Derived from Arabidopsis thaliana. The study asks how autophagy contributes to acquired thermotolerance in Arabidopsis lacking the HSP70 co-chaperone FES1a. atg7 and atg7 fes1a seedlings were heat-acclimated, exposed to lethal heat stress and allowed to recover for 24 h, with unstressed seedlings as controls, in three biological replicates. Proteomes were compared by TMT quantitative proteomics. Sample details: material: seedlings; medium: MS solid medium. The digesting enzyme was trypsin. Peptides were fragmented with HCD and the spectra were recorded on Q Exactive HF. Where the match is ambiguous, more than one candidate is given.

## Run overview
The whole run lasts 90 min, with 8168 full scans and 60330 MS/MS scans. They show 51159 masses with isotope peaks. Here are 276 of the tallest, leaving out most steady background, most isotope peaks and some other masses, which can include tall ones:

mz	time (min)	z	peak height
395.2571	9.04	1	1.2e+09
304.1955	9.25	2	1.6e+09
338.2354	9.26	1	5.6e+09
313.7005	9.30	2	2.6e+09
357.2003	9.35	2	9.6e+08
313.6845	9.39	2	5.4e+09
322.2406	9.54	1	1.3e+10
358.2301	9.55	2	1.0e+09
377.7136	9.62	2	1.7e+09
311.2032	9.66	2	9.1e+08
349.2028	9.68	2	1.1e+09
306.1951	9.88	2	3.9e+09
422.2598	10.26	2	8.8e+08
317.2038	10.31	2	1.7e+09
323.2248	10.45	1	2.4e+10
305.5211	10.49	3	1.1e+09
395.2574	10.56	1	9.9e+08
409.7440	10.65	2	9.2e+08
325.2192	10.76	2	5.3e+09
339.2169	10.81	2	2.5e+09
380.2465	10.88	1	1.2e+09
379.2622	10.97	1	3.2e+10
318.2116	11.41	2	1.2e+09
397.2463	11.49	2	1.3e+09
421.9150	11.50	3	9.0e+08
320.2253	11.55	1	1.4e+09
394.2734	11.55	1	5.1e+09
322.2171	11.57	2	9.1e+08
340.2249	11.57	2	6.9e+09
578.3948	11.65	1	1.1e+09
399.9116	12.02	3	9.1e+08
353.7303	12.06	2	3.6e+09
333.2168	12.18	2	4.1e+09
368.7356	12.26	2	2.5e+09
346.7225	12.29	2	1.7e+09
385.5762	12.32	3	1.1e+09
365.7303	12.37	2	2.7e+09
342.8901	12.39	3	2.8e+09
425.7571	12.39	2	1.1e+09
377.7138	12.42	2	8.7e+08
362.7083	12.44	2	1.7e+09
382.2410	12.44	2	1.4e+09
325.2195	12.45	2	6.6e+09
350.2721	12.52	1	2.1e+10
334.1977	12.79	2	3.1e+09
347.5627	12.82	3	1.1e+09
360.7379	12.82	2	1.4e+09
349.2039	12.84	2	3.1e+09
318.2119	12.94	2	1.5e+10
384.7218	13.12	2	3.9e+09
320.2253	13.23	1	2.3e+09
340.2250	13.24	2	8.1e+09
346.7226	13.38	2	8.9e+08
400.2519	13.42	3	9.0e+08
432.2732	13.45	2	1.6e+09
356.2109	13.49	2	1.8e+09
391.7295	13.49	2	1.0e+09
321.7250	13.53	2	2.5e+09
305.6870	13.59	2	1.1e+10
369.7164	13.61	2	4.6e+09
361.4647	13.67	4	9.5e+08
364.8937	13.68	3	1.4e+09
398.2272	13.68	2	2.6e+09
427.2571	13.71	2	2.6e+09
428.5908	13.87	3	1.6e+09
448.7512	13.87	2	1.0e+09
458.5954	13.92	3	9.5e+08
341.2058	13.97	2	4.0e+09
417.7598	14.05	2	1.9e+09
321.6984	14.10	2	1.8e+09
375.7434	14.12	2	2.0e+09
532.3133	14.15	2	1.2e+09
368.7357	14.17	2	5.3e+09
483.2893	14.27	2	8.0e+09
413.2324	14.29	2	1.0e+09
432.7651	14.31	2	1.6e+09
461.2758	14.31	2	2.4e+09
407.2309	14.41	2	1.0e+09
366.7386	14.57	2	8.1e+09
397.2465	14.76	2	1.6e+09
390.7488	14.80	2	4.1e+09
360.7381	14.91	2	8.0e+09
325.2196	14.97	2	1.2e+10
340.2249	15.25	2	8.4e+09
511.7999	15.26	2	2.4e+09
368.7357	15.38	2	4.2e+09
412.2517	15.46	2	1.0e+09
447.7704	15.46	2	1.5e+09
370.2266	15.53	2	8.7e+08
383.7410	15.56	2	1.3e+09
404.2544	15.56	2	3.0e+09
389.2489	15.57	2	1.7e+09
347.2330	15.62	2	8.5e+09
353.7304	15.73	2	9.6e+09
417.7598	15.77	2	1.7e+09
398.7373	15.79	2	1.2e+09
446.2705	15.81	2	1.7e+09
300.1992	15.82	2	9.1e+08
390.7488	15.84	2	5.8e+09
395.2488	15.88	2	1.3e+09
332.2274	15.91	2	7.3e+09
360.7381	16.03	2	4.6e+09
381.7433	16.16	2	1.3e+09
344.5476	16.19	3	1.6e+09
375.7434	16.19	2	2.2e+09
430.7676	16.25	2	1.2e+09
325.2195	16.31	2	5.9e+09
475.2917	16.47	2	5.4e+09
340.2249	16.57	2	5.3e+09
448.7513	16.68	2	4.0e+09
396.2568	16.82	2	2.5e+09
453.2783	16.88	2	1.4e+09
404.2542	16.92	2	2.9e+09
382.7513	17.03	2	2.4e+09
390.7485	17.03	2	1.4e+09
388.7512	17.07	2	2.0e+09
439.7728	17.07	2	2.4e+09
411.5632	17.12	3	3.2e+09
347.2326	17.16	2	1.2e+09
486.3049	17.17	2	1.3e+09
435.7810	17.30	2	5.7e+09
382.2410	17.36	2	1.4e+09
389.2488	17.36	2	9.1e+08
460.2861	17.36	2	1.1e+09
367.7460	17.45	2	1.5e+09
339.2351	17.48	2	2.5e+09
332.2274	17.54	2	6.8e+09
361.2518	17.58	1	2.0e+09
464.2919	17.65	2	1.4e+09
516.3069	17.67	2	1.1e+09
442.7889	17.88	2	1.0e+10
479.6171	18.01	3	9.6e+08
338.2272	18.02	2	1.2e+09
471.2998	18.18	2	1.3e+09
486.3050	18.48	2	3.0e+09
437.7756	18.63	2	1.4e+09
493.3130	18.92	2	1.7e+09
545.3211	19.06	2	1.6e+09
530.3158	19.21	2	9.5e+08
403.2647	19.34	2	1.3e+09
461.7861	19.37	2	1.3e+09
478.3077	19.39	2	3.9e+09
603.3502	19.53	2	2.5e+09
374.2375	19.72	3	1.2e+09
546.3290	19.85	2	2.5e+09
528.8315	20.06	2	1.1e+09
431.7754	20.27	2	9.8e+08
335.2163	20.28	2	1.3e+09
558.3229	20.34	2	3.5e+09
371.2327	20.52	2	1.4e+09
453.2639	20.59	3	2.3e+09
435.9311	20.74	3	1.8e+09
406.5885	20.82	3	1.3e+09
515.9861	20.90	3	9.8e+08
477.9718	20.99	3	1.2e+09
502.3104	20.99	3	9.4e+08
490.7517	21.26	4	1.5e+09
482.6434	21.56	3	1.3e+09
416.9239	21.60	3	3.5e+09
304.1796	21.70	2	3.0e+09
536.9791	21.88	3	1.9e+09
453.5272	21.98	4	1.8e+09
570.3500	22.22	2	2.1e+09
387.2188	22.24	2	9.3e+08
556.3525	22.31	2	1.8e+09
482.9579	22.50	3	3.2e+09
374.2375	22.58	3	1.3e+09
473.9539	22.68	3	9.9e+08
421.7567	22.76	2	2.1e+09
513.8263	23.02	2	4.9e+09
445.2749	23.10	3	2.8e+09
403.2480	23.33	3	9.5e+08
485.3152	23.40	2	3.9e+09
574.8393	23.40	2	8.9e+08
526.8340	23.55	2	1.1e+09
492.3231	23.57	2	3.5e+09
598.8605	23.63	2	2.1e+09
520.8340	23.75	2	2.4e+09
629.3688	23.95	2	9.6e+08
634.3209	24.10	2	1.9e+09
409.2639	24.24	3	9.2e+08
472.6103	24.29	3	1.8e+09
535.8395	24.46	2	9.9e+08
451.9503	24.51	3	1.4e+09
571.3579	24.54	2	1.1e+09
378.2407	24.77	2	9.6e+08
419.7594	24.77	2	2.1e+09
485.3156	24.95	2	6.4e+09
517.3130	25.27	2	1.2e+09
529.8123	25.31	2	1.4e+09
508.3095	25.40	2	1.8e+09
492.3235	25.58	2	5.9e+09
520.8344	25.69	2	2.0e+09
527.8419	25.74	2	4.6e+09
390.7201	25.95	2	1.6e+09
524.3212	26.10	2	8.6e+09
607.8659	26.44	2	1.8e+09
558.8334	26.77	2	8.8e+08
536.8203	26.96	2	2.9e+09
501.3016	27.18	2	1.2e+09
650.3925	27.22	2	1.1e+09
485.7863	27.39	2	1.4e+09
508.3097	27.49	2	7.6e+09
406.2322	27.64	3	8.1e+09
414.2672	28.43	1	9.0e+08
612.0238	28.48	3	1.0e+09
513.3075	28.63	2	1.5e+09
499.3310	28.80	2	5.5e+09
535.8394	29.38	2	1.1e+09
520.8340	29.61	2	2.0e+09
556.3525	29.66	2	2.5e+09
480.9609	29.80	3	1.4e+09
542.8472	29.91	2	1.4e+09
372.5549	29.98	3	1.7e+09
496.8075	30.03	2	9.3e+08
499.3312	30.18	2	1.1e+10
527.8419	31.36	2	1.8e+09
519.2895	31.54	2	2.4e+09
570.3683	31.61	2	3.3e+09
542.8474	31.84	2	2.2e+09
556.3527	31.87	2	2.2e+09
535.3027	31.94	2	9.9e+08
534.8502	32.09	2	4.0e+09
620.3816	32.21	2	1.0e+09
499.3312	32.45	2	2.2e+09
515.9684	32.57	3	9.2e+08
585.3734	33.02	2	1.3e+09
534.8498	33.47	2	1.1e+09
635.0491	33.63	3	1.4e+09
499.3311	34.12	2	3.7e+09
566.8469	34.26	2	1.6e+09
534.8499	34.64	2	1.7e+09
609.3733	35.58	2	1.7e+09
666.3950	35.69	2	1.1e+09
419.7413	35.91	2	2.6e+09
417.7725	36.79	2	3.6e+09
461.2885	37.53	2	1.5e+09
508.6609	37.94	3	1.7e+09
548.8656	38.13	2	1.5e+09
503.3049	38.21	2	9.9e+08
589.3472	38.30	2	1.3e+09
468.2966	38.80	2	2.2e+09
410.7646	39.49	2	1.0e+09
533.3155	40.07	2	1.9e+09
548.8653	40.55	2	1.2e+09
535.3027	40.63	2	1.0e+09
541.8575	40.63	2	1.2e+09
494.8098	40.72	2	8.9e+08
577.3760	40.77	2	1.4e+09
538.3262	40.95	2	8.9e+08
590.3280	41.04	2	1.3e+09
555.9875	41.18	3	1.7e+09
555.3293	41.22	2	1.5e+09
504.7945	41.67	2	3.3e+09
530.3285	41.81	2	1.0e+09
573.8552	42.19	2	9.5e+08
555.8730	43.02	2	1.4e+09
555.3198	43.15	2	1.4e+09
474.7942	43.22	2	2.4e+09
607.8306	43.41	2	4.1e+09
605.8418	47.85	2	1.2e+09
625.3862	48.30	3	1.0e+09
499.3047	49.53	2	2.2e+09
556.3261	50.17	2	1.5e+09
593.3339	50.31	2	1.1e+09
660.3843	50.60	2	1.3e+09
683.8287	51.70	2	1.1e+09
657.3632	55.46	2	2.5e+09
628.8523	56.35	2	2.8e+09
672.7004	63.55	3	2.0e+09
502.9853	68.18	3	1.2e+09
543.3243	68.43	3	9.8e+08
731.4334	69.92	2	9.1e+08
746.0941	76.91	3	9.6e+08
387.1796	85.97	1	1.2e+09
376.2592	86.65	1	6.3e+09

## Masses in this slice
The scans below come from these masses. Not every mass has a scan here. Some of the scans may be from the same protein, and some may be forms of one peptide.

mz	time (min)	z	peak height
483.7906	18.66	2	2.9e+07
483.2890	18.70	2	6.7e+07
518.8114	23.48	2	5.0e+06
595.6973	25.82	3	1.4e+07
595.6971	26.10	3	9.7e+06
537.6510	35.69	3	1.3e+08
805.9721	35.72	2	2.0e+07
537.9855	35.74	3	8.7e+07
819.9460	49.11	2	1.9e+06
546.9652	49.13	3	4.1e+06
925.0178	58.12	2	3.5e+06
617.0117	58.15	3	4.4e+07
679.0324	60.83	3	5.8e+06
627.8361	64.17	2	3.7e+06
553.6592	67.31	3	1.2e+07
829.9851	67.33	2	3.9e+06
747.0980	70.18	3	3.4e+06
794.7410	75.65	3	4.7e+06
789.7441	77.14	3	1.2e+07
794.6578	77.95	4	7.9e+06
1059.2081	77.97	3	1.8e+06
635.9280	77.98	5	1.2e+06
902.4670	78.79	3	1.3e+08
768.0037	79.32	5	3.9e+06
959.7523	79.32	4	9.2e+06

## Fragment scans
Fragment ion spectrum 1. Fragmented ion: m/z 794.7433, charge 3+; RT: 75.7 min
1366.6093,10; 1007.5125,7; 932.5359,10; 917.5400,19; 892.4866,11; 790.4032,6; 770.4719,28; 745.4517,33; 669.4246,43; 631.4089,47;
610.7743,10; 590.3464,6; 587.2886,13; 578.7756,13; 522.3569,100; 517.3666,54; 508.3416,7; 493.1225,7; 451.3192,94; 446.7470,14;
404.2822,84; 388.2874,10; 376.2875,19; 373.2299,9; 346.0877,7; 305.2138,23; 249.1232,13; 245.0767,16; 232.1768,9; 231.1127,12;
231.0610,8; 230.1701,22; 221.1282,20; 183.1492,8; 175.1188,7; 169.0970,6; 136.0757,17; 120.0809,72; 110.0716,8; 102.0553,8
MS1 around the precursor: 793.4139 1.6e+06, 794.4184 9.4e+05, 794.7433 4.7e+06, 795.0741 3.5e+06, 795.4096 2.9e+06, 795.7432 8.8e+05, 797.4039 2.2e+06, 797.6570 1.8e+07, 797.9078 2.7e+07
ID: [+304.2071]-VLNNM[+15.9949]DDDEVFTFAK[+304.2071] - 99%
Peak labels: 451.3192: y1 +K[+304.2071]; 522.3569: y2 +A; 669.4246: y3 +F; 770.4719: y4 +T; 917.5400: y5 +F; 404.2822: b1 +[+304.2071]-V; 517.3666: b2 +L; 631.4089: b3 +N; 745.4517: b4 +N; 892.4866: b5 +M[+15.9949]; 1007.5125: b6 +D; 1366.6093: b9 +DDE; 376.2875: a1; 221.1282: internal-FT-28; 231.0610: internal-DD; 231.1127: internal-FT-18; 245.0767: internal-DE; 249.1232: internal-FT; 346.0877: internal-DDD; 493.1225: internal-M[+15.9949]DDD; 102.0553: immonium E; 120.0809: immonium F; 305.2138: whole tag

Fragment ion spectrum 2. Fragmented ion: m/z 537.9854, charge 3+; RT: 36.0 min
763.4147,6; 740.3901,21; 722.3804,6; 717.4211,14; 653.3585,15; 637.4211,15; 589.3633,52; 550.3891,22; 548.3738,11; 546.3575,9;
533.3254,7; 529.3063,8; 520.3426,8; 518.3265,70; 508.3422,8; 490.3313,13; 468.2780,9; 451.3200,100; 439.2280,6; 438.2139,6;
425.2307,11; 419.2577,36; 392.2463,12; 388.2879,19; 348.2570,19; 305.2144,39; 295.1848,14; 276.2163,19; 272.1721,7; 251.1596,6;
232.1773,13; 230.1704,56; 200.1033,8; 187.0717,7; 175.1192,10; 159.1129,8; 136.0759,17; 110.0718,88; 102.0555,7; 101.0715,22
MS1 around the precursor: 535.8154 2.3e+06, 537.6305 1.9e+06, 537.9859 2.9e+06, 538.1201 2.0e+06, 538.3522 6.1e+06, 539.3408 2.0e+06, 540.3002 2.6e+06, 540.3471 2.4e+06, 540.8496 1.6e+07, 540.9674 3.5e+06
ID: [+304.2071]-NVAQADASVK[+304.2071] selected as M+1 - 99%
Peak labels: 451.3200: y1 +K[+304.2071]; 550.3891: y2 +V; 637.4211: y3 +S; 419.2577: b1 +[+304.2071]-N; 518.3265: b2 +V; 589.3633: b3 +A; 717.4211: b4 +Q; 490.3313: a2; 101.0715: immonium Q; 305.2144: whole tag

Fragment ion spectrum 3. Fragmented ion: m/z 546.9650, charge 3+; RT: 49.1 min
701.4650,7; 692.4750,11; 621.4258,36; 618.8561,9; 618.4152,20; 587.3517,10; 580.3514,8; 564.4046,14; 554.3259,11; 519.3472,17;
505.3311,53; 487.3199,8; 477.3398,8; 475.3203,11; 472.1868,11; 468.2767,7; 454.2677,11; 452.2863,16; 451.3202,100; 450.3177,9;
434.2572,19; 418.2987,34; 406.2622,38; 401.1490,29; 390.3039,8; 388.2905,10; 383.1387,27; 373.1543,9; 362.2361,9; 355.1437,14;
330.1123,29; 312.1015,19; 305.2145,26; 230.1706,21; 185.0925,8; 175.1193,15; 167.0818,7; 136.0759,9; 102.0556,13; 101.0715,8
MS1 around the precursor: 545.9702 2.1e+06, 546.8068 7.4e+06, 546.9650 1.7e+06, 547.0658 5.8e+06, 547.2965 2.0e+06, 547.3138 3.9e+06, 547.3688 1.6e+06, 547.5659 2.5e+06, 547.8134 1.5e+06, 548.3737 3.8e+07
ID: [+304.2071]-FQGQATDVEIAR - 90%
Peak labels: 175.1193: y1 +R; 587.3517: y5; 452.2863: b1 +[+304.2071]-F; 580.3514: b2 +Q; 101.0715: immonium Q; 102.0556: immonium E; 305.2145: whole tag

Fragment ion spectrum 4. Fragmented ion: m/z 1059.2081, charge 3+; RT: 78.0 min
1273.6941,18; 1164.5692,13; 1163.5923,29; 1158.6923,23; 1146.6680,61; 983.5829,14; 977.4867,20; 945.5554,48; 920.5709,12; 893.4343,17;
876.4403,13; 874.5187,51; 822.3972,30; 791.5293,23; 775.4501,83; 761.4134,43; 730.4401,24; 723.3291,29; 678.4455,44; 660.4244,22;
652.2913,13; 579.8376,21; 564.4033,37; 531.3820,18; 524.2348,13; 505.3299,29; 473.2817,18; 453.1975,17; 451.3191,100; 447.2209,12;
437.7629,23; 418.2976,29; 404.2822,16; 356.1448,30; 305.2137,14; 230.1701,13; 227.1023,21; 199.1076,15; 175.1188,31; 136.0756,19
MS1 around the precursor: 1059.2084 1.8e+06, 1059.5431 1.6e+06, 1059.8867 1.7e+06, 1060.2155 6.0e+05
ID: [+304.2071]-LLEDVANVDC[+57.0215]SYNMTPEELNIK[+304.2071] - 99%
Peak labels: 451.3191: y1 +K[+304.2071]; 564.4033: y2 +I; 678.4455: y3 +N; 791.5293: y4 +L; 920.5709: y5 +E; 1146.6680: y7 +PE; 418.2976: b1 +[+304.2071]-L; 531.3820: b2 +L; 660.4244: b3 +E; 775.4501: b4 +D; 874.5187: b5 +V; 945.5554: b6 +A; 1273.6941: b9 +NVD; 199.1076: internal-TP; 227.1023: internal-PE; 356.1448: internal-PEE; 136.0756: immonium Y; 305.2137: whole tag

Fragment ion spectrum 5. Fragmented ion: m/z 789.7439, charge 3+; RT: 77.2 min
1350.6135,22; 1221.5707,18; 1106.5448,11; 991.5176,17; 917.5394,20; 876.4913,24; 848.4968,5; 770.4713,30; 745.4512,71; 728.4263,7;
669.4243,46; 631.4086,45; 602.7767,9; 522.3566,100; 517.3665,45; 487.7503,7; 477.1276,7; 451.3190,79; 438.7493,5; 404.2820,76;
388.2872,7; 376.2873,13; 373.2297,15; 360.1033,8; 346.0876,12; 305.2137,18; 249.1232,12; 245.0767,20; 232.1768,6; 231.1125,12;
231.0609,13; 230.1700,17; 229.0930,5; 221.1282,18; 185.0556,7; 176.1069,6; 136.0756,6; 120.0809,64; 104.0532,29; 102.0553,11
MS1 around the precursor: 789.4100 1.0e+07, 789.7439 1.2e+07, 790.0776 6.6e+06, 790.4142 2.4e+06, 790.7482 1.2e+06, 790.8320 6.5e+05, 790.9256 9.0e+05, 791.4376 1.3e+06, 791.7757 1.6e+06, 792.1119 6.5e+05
ID: [+304.2071]-VLNNMDDDEVFTFAK[+304.2071] selected as M+1 - 99%
Peak labels: 451.3190: y1 +K[+304.2071]; 522.3566: y2 +A; 669.4243: y3 +F; 770.4713: y4 +T; 917.5394: y5 +F; 404.2820: b1 +[+304.2071]-V; 517.3665: b2 +L; 631.4086: b3 +N; 745.4512: b4 +N; 876.4913: b5 +M; 991.5176: b6 +D; 1106.5448: b7 +D; 1221.5707: b8 +D; 1350.6135: b9 +E; 728.4263: b4-17; 376.2873: a1; 848.4968: a5; 221.1282: internal-FT-28; 229.0930: internal-NN; 231.0609: internal-DD; 231.1125: internal-FT-18; 245.0767: internal-DE; 249.1232: internal-FT; 346.0876: internal-DDD; 360.1033: internal-DDE; 477.1276: internal-MDDD; 102.0553: immonium E; 104.0532: immonium M; 120.0809: immonium F; 305.2137: whole tag

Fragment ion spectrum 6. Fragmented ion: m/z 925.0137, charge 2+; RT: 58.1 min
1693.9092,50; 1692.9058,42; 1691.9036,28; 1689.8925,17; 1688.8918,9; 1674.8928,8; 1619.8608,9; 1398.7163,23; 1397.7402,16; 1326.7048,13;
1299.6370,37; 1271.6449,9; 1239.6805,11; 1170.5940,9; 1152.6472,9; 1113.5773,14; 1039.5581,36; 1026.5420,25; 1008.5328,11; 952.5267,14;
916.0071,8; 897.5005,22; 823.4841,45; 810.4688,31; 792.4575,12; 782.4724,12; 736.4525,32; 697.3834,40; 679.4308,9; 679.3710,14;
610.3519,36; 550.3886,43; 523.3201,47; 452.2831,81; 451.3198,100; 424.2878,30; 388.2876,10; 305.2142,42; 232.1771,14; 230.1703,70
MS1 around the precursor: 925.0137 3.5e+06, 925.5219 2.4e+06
ID: [+304.2071]-FASSLSESGEVK[+304.2071] - 99%
Peak labels: 451.3198: y1 +K[+304.2071]; 550.3886: y2 +V; 679.4308: y3 +E; 736.4525: y4 +G; 823.4841: y5 +S; 952.5267: y6 +E; 1039.5581: y7 +S; 1152.6472: y8 +L; 1239.6805: y9 +S; 1326.7048: y10 +S; 1397.7402: y11 +A; 452.2831: b1 +[+304.2071]-F; 523.3201: b2 +A; 610.3519: b3 +S; 697.3834: b4 +S; 810.4688: b5 +L; 897.5005: b6 +S; 1026.5420: b7 +E; 1113.5773: b8 +S; 1170.5940: b9 +G; 1299.6370: b10 +E; 1398.7163: b11 +V; 679.3710: b4-18; 792.4575: b5-18; 1008.5328: b7-18; 424.2878: a1; 782.4724: a5; 1271.6449: a10; 916.0071: parent-18(2+); 305.2142: whole tag

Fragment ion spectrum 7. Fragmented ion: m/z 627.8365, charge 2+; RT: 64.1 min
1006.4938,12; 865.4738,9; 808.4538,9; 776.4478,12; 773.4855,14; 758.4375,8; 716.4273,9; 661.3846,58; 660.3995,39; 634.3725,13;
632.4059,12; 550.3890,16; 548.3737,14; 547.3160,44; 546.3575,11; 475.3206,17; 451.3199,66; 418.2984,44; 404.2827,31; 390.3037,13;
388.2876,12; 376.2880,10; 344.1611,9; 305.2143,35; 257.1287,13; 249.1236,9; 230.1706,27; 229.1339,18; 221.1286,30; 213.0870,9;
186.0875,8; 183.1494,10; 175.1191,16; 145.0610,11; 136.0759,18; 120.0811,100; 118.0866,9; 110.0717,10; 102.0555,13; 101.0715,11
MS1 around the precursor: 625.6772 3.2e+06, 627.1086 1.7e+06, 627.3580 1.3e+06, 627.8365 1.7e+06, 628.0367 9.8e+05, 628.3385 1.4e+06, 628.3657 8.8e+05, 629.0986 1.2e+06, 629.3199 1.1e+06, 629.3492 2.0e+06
ID: [+304.2071]-IQDFGQGSV - 98%
Peak labels: 118.0866: y1 +V; 418.2984: b1 +[+304.2071]-I; 546.3575: b2 +Q; 661.3846: b3 +D; 808.4538: b4 +F; 865.4738: b5 +G; 390.3037: a1; 101.0715: immonium Q; 120.0811: immonium F; 305.2143: whole tag

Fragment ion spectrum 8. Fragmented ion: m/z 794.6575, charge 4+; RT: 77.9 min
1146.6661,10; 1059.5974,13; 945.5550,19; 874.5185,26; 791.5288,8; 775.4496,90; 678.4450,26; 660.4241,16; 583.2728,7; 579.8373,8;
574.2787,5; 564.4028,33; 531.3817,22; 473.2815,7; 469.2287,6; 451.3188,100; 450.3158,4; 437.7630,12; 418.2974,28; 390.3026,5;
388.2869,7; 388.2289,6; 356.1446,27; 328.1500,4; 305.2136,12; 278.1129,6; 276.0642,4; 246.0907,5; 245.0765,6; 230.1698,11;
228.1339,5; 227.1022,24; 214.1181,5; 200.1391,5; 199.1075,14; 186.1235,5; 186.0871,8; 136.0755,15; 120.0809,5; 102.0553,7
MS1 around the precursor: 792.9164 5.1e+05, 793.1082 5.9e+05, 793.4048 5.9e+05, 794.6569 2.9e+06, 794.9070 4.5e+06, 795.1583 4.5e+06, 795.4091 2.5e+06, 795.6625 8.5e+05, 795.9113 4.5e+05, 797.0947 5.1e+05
The same neutral mass as scan 4, in a different charge state and at about the same time. The peaks in common include that scan's b4, b5, b6, y1, y2, y3, y4 and y7.
ID: [+304.2071]-LLEDVANVDC[+57.0215]SYNMTPEELNIK[+304.2071] - 99%
Peak labels: 451.3188: y1 +K[+304.2071]; 564.4028: y2 +I; 678.4450: y3 +N; 791.5288: y4 +L; 1146.6661: y7 +PEE; 418.2974: b1 +[+304.2071]-L; 531.3817: b2 +L; 660.4241: b3 +E; 775.4496: b4 +D; 874.5185: b5 +V; 945.5550: b6 +A; 1059.5974: b7 +N; 390.3026: a1; 186.0871: internal-AN; 186.1235: internal-NV-28; 199.1075: internal-TP; 200.1391: internal-LN-28; 214.1181: internal-NV; 227.1022: internal-PE; 228.1339: internal-LN; 245.0765: internal-ED; 246.0907: internal-NM; 276.0642: internal-DC[+57.0215]; 278.1129: internal-YN; 328.1500: internal-TPE; 356.1446: internal-PEE; 469.2287: internal-PEEL; 583.2728: internal-PEELN; 102.0553: immonium E; 136.0755: immonium Y; 305.2136: whole tag

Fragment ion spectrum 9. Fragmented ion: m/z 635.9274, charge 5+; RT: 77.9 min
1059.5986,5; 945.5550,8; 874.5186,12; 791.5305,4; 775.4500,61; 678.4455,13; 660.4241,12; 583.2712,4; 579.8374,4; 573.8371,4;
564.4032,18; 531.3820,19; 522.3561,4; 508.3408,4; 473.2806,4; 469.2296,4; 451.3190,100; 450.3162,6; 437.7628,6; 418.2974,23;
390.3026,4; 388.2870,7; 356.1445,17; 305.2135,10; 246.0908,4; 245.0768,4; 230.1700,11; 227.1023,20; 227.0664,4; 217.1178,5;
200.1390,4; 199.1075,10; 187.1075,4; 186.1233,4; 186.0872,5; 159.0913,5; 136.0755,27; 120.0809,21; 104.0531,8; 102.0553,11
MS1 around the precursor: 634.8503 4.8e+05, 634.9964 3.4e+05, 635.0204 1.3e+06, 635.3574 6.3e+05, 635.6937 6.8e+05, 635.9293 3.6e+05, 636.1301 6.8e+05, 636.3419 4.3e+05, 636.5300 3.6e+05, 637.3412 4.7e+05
Same neutral mass as scan 8, at another charge and at about the same time. Recurring here: that scan's b4, b5, b6, b7, y1, y2, y3 and y4.
ID: [+304.2071]-LLEDVANVDC[+57.0215]SYNMTPEELNIK[+304.2071] - 99%
Peak labels: 451.3190: y1 +K[+304.2071]; 564.4032: y2 +I; 678.4455: y3 +N; 791.5305: y4 +L; 573.8371: y7(2+) +PEE; 418.2974: b1 +[+304.2071]-L; 531.3820: b2 +L; 660.4241: b3 +E; 775.4500: b4 +D; 874.5186: b5 +V; 945.5550: b6 +A; 1059.5986: b7 +N; 390.3026: a1; 186.0872: internal-AN; 199.1075: internal-TP; 227.0664: internal-ED-18; 227.1023: internal-PE; 245.0768: internal-ED; 246.0908: internal-NM; 356.1445: internal-PEE; 469.2296: internal-PEEL; 583.2712: internal-PEELN; 102.0553: immonium E; 104.0531: immonium M; 136.0755: immonium Y; 305.2135: whole tag

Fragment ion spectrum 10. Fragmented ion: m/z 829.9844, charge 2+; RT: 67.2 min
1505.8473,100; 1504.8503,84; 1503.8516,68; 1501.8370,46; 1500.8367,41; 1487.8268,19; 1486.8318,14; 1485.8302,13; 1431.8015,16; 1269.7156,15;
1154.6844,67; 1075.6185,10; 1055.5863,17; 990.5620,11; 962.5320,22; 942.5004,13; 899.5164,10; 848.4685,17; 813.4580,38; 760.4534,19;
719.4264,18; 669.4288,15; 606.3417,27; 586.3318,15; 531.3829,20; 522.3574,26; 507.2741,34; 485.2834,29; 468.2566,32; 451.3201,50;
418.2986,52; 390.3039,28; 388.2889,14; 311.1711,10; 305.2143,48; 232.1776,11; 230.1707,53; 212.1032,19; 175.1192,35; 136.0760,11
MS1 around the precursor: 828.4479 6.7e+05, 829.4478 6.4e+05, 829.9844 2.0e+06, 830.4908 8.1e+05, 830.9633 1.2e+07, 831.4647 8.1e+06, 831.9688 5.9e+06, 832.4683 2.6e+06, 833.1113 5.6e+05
ID: [+304.2071]-ILNDETFAK[+304.2071] - 99%
Peak labels: 451.3201: y1 +K[+304.2071]; 522.3574: y2 +A; 669.4288: y3 +F; 899.5164: y5 +ET; 418.2986: b1 +[+304.2071]-I; 531.3829: b2 +L; 760.4534: b4 +ND; 390.3039: a1; 305.2143: whole tag

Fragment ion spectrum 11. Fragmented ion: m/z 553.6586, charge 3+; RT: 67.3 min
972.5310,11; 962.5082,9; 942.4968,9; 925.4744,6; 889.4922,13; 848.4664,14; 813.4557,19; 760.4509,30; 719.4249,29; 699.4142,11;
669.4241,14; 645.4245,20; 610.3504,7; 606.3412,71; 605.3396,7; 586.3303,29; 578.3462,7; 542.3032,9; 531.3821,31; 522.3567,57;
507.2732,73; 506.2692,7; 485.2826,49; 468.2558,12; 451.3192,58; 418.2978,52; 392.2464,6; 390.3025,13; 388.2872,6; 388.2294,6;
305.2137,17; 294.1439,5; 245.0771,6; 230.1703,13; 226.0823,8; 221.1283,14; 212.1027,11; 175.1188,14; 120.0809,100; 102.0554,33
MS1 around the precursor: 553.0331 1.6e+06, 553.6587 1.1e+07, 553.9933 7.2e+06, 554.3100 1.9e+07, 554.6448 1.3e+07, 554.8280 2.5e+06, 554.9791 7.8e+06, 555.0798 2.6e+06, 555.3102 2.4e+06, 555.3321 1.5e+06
The same neutral mass as scan 10, in a different charge state and at about the same time. Shared peaks include that scan's b1, b2, b4, y1, y2 and y3.
ID: [+304.2071]-ILNDETFAK[+304.2071] - 99%
Peak labels: 451.3192: y1 +K[+304.2071]; 522.3567: y2 +A; 669.4241: y3 +F; 418.2978: b1 +[+304.2071]-I; 531.3821: b2 +L; 645.4245: b3 +N; 760.4509: b4 +D; 889.4922: b5 +E; 972.5310: b6-18; 390.3025: a1; 245.0771: internal-DE; 102.0554: immonium E; 120.0809: immonium F; 305.2137: whole tag
Further peaks fit a co-eluting peptide: [+304.2071]-SDVLENLTPNVR, 3+, precursor 554.31. Ions: 175.1188: y1; 388.2294: y3; 485.2826: y4; 507.2732: b2; 586.3303: y5; 606.3412: b3; 699.4142: y6; 719.4249: b4; 813.4557: y7; 848.4664: b5; 942.4968: y8; 962.5082: b6

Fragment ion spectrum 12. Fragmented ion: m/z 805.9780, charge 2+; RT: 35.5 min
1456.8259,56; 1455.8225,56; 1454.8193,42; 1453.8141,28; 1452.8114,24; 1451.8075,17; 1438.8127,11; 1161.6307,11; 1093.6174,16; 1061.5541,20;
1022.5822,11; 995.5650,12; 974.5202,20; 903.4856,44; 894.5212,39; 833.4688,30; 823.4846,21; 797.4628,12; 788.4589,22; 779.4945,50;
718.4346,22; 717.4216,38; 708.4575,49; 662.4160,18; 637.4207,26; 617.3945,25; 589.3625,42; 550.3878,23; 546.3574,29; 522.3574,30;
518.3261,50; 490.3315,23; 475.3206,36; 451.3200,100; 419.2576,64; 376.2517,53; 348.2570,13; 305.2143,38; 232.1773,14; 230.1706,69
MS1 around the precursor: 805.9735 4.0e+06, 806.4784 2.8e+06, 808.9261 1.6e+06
ID: [+304.2071]-NVAQADASVK[+304.2071] - 90%
Peak labels: 451.3200: y1 +K[+304.2071]; 550.3878: y2 +V; 637.4207: y3 +S; 708.4575: y4 +A; 823.4846: y5 +D; 894.5212: y6 +A; 1022.5822: y7 +Q; 1093.6174: y8 +A; 419.2576: b1 +[+304.2071]-N; 518.3261: b2 +V; 589.3625: b3 +A; 717.4216: b4 +Q; 788.4589: b5 +A; 903.4856: b6 +D; 974.5202: b7 +A; 1061.5541: b8 +S; 490.3315: a2; 797.4628: parent-17(2+); 305.2143: whole tag

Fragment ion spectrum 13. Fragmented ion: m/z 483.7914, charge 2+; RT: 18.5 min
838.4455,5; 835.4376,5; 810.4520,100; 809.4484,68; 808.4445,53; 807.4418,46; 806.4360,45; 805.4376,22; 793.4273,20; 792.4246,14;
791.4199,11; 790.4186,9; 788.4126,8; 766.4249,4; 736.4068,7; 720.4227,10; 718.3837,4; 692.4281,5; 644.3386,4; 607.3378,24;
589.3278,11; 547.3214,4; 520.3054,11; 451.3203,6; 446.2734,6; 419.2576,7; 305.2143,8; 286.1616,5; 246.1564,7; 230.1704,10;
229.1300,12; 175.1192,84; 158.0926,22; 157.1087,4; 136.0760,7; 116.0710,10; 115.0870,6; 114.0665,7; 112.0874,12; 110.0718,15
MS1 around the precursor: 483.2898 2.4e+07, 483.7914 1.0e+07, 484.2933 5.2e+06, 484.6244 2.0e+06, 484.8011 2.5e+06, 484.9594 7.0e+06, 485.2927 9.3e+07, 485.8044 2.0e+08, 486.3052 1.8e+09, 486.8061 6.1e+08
ID: [+304.2071]-GGTSIAR selected as M+1 - 98%
Peak labels: 175.1192: y1 +R; 246.1564: y2 +A; 446.2734: y4 +SI; 547.3214: y5 +T; 419.2576: b2 +[+304.2071]-GG; 520.3054: b3 +T; 607.3378: b4 +S; 720.4227: b5 +I; 157.1087: y1-18; 158.0926: y1-17; 229.1300: y2-17; 589.3278: b4-18; 692.4281: a5; 112.0874: immonium R-17; 305.2143: whole tag

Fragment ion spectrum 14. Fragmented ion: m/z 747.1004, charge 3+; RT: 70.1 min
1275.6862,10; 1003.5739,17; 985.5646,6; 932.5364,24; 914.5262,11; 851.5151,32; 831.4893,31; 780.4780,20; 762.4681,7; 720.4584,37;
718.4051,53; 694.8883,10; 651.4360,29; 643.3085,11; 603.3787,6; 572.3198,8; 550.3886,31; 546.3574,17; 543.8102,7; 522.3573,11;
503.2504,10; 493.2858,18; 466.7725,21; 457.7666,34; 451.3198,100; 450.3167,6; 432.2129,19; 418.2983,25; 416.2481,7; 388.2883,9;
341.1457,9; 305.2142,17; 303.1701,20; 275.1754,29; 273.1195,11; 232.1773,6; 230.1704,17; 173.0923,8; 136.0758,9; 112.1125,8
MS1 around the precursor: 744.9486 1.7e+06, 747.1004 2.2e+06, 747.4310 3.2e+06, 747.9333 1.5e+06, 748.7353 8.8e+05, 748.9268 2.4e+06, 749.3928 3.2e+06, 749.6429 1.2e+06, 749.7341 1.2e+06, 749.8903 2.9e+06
ID: [+304.2071]-IQGDLTATGNIAETVK[+304.2071] - 99%
Peak labels: 451.3198: y1 +K[+304.2071]; 550.3886: y2 +V; 651.4360: y3 +T; 780.4780: y4 +E; 851.5151: y5 +A; 418.2983: b1 +[+304.2071]-I; 546.3574: b2 +Q; 603.3787: b3 +G; 718.4051: b4 +D; 831.4893: b5 +L; 932.5364: b6 +T; 1003.5739: b7 +A; 1275.6862: b10 +TGN; 762.4681: y4-18; 914.5262: b6-18; 985.5646: b7-18; 173.0923: internal-TA; 273.1195: internal-TGN; 305.2142: whole tag

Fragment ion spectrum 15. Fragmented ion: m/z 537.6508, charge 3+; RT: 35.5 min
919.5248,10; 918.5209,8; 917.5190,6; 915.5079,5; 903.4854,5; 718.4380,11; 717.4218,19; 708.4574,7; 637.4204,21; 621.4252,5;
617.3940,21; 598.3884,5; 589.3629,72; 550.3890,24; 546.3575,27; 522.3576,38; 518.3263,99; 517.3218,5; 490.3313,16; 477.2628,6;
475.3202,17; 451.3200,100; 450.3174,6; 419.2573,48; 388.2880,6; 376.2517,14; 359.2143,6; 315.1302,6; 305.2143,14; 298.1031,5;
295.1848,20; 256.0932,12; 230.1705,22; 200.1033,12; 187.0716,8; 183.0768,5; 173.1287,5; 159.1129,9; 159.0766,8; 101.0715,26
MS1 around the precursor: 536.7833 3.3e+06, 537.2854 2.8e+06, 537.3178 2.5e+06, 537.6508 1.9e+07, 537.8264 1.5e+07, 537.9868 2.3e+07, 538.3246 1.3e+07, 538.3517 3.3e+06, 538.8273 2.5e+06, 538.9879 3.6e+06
Same neutral mass as scan 12, at another charge and at about the same time. The peaks in common include scan 12's b2, b3, b4, b6, y1, y2, y3 and y4.
ID: [+304.2071]-NVAQADASVK[+304.2071] - 99%
Peak labels: 451.3200: y1 +K[+304.2071]; 550.3890: y2 +V; 637.4204: y3 +S; 708.4574: y4 +A; 419.2573: b1 +[+304.2071]-N; 518.3263: b2 +V; 589.3629: b3 +A; 717.4218: b4 +Q; 903.4854: b6 +AD; 490.3313: a2; 159.0766: internal-AS; 187.0716: internal-AD; 200.1033: internal-AQ; 315.1302: internal-QAD; 101.0715: immonium Q; 305.2143: whole tag

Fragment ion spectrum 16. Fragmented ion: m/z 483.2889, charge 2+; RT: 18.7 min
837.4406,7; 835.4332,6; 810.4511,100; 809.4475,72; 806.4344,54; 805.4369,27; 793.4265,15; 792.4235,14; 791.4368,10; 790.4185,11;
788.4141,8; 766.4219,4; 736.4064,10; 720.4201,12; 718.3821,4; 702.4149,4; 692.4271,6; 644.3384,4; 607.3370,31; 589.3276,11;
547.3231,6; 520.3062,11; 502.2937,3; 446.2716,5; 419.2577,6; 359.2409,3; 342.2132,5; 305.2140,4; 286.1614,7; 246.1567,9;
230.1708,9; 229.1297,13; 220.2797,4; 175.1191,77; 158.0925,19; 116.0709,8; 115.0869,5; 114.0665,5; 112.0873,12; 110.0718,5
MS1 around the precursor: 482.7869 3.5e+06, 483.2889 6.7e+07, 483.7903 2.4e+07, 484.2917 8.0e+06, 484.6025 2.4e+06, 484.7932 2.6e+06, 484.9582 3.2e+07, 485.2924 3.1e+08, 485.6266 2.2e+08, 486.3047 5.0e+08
ID: [+304.2071]-GGTSIAR - 99%
Peak labels: 175.1191: y1 +R; 246.1567: y2 +A; 359.2409: y3 +I; 446.2716: y4 +S; 547.3231: y5 +T; 419.2577: b2 +[+304.2071]-GG; 520.3062: b3 +T; 607.3370: b4 +S; 720.4201: b5 +I; 158.0925: y1-17; 229.1297: y2-17; 342.2132: y3-17; 502.2937: b3-18; 589.3276: b4-18; 702.4149: b5-18; 692.4271: a5; 112.0873: immonium R-17; 305.2140: whole tag

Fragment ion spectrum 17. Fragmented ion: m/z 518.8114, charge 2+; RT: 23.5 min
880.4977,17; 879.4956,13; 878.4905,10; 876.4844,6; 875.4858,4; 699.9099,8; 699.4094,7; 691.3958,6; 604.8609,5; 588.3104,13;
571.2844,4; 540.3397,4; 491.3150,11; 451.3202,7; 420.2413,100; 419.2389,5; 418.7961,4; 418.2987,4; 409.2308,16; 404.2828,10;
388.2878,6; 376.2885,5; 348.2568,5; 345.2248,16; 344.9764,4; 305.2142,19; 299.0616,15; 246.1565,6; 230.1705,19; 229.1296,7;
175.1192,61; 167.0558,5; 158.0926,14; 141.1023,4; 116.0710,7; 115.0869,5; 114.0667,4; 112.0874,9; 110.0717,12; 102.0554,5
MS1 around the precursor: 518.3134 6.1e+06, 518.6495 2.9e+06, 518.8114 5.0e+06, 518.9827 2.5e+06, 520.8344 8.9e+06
ID: [+304.2071]-VGTEVAR selected as M+1 - 95%
Peak labels: 175.1192: y1 +R; 246.1565: y2 +A; 345.2248: y3 +V; 404.2828: b1 +[+304.2071]-V; 691.3958: b4 +GTE; 158.0926: y1-17; 229.1296: y2-17; 376.2885: a1; 102.0554: immonium E; 112.0874: immonium R-17; 305.2142: whole tag

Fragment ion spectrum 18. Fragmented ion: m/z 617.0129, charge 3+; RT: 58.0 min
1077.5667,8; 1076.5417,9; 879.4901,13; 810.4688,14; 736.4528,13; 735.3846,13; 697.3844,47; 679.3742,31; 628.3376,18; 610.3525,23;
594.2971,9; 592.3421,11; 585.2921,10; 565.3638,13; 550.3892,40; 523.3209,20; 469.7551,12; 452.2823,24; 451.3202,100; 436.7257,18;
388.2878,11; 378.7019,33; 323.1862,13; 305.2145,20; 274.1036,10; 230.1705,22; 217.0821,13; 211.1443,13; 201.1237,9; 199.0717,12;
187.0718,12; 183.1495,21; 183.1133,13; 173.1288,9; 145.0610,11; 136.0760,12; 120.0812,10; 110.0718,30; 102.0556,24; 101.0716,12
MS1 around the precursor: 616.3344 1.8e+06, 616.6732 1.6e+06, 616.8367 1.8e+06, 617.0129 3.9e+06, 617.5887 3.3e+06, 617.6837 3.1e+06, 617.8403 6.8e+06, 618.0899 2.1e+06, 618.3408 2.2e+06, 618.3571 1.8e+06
Same neutral mass as scan 6, in a different charge state and at about the same time. Shared peaks include scan 6's b1, b2, b3, b4, b5, y1, y2 and y4.
ID: [+304.2071]-FASSLSESGEVK[+304.2071] - 99%
Peak labels: 451.3202: y1 +K[+304.2071]; 550.3892: y2 +V; 736.4528: y4 +GE; 452.2823: b1 +[+304.2071]-F; 523.3209: b2 +A; 610.3525: b3 +S; 697.3844: b4 +S; 810.4688: b5 +L; 592.3421: b3-18; 679.3742: b4-18; 879.4901: b6-18; 145.0610: internal-SG; 173.1288: internal-SL-28; 183.1133: internal-SL-18; 187.0718: internal-GE; 199.0717: internal-SE-18; 201.1237: internal-SL; 217.0821: internal-SE; 274.1036: internal-ESG; 102.0556: immonium E; 120.0812: immonium F; 305.2145: whole tag

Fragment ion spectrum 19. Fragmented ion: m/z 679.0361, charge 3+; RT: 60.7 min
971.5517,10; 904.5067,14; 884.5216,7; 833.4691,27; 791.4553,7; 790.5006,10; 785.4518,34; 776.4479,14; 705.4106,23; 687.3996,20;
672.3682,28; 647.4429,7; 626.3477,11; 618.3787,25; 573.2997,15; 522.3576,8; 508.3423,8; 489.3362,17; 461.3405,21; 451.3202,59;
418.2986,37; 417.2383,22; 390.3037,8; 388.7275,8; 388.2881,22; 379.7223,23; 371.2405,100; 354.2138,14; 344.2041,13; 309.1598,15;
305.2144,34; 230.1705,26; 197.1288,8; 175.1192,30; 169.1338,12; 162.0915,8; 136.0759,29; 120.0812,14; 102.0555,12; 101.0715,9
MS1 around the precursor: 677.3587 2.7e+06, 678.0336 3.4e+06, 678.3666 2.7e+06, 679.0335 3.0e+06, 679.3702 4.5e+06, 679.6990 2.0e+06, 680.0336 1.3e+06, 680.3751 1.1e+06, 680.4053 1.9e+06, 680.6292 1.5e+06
ID: [+304.2071]-LAESAGAC[+57.0215]SVIVSDPVR - 45%; [+304.2071]-IAESAGAC[+57.0215]SVIVSDPVR - 45%
Peak labels under the best match: 175.1192: y1 +R; 371.2405: y3 +PV; 573.2997: y5 +SD; 672.3682: y6 +V; 785.4518: y7 +I; 884.5216: y8 +V; 971.5517: y9 +S; 418.2986: b1 +[+304.2071]-L; 489.3362: b2 +A; 618.3787: b3 +E; 705.4106: b4 +S; 776.4479: b5 +A; 833.4691: b6 +G; 904.5067: b7 +A; 354.2138: y3-17; 687.3996: b4-18; 390.3037: a1; 461.3405: a2; 169.1338: internal-PV-28; 197.1288: internal-PV; 102.0555: immonium E; 305.2144: whole tag

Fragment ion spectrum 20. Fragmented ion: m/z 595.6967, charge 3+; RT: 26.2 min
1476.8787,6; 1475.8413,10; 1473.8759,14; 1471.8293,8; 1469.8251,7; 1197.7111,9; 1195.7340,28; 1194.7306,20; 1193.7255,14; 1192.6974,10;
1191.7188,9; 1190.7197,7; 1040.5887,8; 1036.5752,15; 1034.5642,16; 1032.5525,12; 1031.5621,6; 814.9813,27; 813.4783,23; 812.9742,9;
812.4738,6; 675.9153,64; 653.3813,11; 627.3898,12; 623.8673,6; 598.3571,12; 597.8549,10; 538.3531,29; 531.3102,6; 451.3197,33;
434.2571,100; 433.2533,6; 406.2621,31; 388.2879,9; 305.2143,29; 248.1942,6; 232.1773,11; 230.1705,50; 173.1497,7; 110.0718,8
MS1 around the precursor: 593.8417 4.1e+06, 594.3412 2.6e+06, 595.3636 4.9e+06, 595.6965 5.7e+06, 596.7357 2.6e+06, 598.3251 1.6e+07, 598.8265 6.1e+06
ID: [+304.2071]-EPPAK[+304.2071]DSK[+304.2071] selected as M+1 - 99%
Peak labels: 451.3197: y1 +K[+304.2071]; 538.3531: y2 +S; 653.3813: y3 +D; 627.3898: y6(2+) +PAK[+304.2071]; 675.9153: y7(2+) +P; 434.2571: b1 +[+304.2071]-E; 531.3102: b2 +P; 623.8673: b6(2+); 406.2621: a1; 813.4783: internal-PPAK[+304.2071]D; 305.2143: whole tag

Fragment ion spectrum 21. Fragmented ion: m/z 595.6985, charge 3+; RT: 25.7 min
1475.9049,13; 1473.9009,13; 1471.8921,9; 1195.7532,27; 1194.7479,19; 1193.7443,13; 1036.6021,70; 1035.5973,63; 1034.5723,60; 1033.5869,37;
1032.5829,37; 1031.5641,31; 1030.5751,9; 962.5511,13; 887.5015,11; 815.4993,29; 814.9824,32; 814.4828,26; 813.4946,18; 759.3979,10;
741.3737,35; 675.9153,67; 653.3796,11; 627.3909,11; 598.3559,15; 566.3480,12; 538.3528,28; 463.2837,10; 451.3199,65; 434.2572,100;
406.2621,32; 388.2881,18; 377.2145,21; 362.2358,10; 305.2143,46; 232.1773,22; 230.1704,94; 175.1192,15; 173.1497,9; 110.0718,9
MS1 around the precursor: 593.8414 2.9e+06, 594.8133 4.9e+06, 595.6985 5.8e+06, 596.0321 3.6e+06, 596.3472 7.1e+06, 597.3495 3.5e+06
ID: [+304.2071]-EPPAK[+304.2071]DSK[+304.2071] selected as M+1 - 99%
Peak labels: 451.3199: y1 +K[+304.2071]; 538.3528: y2 +S; 653.3796: y3 +D; 627.3909: y6(2+) +PAK[+304.2071]; 675.9153: y7(2+) +P; 434.2572: b1 +[+304.2071]-E; 406.2621: a1; 305.2143: whole tag

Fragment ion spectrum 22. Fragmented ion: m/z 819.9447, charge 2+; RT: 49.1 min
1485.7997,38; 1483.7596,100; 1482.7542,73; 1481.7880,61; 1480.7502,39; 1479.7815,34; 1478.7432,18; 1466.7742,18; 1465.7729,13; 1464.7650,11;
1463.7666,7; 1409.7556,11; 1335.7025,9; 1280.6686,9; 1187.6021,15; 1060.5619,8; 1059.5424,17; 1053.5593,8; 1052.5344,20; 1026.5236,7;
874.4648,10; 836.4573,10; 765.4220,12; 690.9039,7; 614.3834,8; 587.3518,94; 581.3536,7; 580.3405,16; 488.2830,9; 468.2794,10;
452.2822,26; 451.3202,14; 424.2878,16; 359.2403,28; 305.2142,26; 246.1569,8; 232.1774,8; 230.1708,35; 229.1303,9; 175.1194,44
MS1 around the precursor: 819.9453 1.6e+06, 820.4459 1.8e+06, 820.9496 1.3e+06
Same neutral mass as scan 3, in a different charge state and at about the same time. The peaks in common include that scan's b1, b2, y1 and y5.
ID: [+304.2071]-FQGQATDVEIAR - 99%
Peak labels: 175.1194: y1 +R; 246.1569: y2 +A; 359.2403: y3 +I; 488.2830: y4 +E; 587.3518: y5 +V; 874.4648: y8 +ATD; 1059.5424: y10 +GQ; 1187.6021: y11 +Q; 452.2822: b1 +[+304.2071]-F; 580.3405: b2 +Q; 765.4220: b4 +GQ; 836.4573: b5 +A; 1052.5344: b7 +TD; 1464.7650: b11; 229.1303: y2-17; 424.2878: a1; 305.2142: whole tag; 1465.7729: b11 isotope; 1466.7742: b11 2nd isotope

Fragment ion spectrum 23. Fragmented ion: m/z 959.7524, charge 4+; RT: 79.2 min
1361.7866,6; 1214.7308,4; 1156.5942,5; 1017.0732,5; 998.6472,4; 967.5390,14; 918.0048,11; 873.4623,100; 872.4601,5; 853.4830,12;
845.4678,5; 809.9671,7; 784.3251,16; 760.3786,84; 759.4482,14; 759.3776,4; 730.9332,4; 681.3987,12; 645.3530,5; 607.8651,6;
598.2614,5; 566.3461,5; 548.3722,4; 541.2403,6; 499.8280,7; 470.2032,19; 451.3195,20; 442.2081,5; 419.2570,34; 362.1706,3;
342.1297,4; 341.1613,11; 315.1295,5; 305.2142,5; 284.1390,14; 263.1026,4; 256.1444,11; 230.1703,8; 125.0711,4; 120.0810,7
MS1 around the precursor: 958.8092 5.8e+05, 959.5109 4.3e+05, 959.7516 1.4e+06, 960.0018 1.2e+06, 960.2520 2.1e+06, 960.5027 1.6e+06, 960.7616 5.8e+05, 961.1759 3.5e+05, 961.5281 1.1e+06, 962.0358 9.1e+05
ID: [+304.2071]-NPEDIPWGEAGADFVVESTGVFTDK[+304.2071]DK[+304.2071] - 99%
Peak labels: 451.3195: y1 +K[+304.2071]; 566.3461: y2 +D; 998.6472: y3 +K[+304.2071]; 499.8280: y3(2+); 1214.7308: y5 +TD; 607.8651: y5(2+); 1361.7866: y6 +F; 681.3987: y6(2+); 730.9332: y7(2+) +V; 759.4482: y8(2+) +G; 809.9671: y9(2+) +T; 853.4830: y10(2+) +S; 918.0048: y11(2+) +E; 967.5390: y12(2+) +V; 1017.0732: y13(2+) +V; 419.2570: b1 +[+304.2071]-N; 645.3530: b3 +PE; 760.3786: b4 +D; 873.4623: b5 +I; 1156.5942: b7 +PW; 845.4678: a5; 256.1444: internal-PW-28; 263.1026: internal-DF; 284.1390: internal-PW; 315.1295: internal-GEAG; 341.1613: internal-PWG; 342.1297: internal-PED; 362.1706: internal-DFV; 470.2032: internal-PWGE; 541.2403: internal-PWGEA; 598.2614: internal-PWGEAG; 120.0810: immonium F; 305.2142: whole tag

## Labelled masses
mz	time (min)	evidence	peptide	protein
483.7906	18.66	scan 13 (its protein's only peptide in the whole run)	[+304.2071]-GGTSIAR selected as M+1	hypothetical protein (A0A7G2FJT5) (rests on one peptide)
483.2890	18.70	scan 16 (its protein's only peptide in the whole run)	[+304.2071]-GGTSIAR	hypothetical protein (A0A7G2FJT5) (rests on one peptide)
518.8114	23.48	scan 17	[+304.2071]-VGTEVAR selected as M+1	PGDH1 (or a close relative)
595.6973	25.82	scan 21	[+304.2071]-EPPAK[+304.2071]DSK[+304.2071] selected as M+1	PGDH1
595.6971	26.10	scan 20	[+304.2071]-EPPAK[+304.2071]DSK[+304.2071] selected as M+1	PGDH1
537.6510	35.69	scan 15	[+304.2071]-NVAQADASVK[+304.2071]	PGDH1
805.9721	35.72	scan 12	[+304.2071]-NVAQADASVK[+304.2071]	PGDH1
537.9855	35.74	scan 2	[+304.2071]-NVAQADASVK[+304.2071] selected as M+1	PGDH1
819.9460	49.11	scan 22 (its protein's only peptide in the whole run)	[+304.2071]-FQGQATDVEIAR	CLPR4 (rests on one peptide)
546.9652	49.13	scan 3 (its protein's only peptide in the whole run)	[+304.2071]-FQGQATDVEIAR	CLPR4 (rests on one peptide)
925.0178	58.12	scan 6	[+304.2071]-FASSLSESGEVK[+304.2071]	PGDH1
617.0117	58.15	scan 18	[+304.2071]-FASSLSESGEVK[+304.2071]	PGDH1
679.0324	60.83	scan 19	[+304.2071]-LAESAGAC[+57.0215]SVIVSDPVR (I or L uncertain)	PDX12
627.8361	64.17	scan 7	[+304.2071]-IQDFGQGSV	PDX12
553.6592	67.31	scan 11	[+304.2071]-ILNDETFAK[+304.2071]	PGDH1
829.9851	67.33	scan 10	[+304.2071]-ILNDETFAK[+304.2071]	PGDH1
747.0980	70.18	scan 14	[+304.2071]-IQGDLTATGNIAETVK[+304.2071]	PDX12
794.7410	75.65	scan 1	[+304.2071]-VLNNM[+15.9949]DDDEVFTFAK[+304.2071]	PDX12
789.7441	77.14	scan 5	[+304.2071]-VLNNMDDDEVFTFAK[+304.2071] selected as M+1	PDX12
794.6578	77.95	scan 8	[+304.2071]-LLEDVANVDC[+57.0215]SYNMTPEELNIK[+304.2071]	PGDH1
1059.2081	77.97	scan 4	[+304.2071]-LLEDVANVDC[+57.0215]SYNMTPEELNIK[+304.2071]	PGDH1
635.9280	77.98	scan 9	[+304.2071]-LLEDVANVDC[+57.0215]SYNMTPEELNIK[+304.2071]	PGDH1
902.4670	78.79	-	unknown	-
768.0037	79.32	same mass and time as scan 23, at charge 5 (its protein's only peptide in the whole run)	[+304.2071]-NPEDIPWGEAGADFVVESTGVFTDK[+304.2071]DK[+304.2071]	GAPC2 (rests on one peptide)
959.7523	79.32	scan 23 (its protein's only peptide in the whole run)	[+304.2071]-NPEDIPWGEAGADFVVESTGVFTDK[+304.2071]DK[+304.2071]	GAPC2 (rests on one peptide)

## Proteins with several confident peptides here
- Scans 1, 5, 7, 14 and 19: 4 peptides of Pyridoxal 5'-phosphate synthase-like subunit PDX1.2 (PDX12, Q9ZNR6). These scans cover residues 57-73, 168-183, 194-208 and 306-314 of its 314 residues.
- Scans 2, 4, 6, 8, 9, 10, 11, 12, 15, 17, 18, 20 and 21: 6 peptides of D-3-phosphoglycerate dehydrogenase 1, chloroplastic (PGDH1, O49485). These scans cover residues 77-98, 175-184, 211-217, 271-279, 320-327 and 492-503 of its 603 residues. 1 of the peptides could also come from a close relative.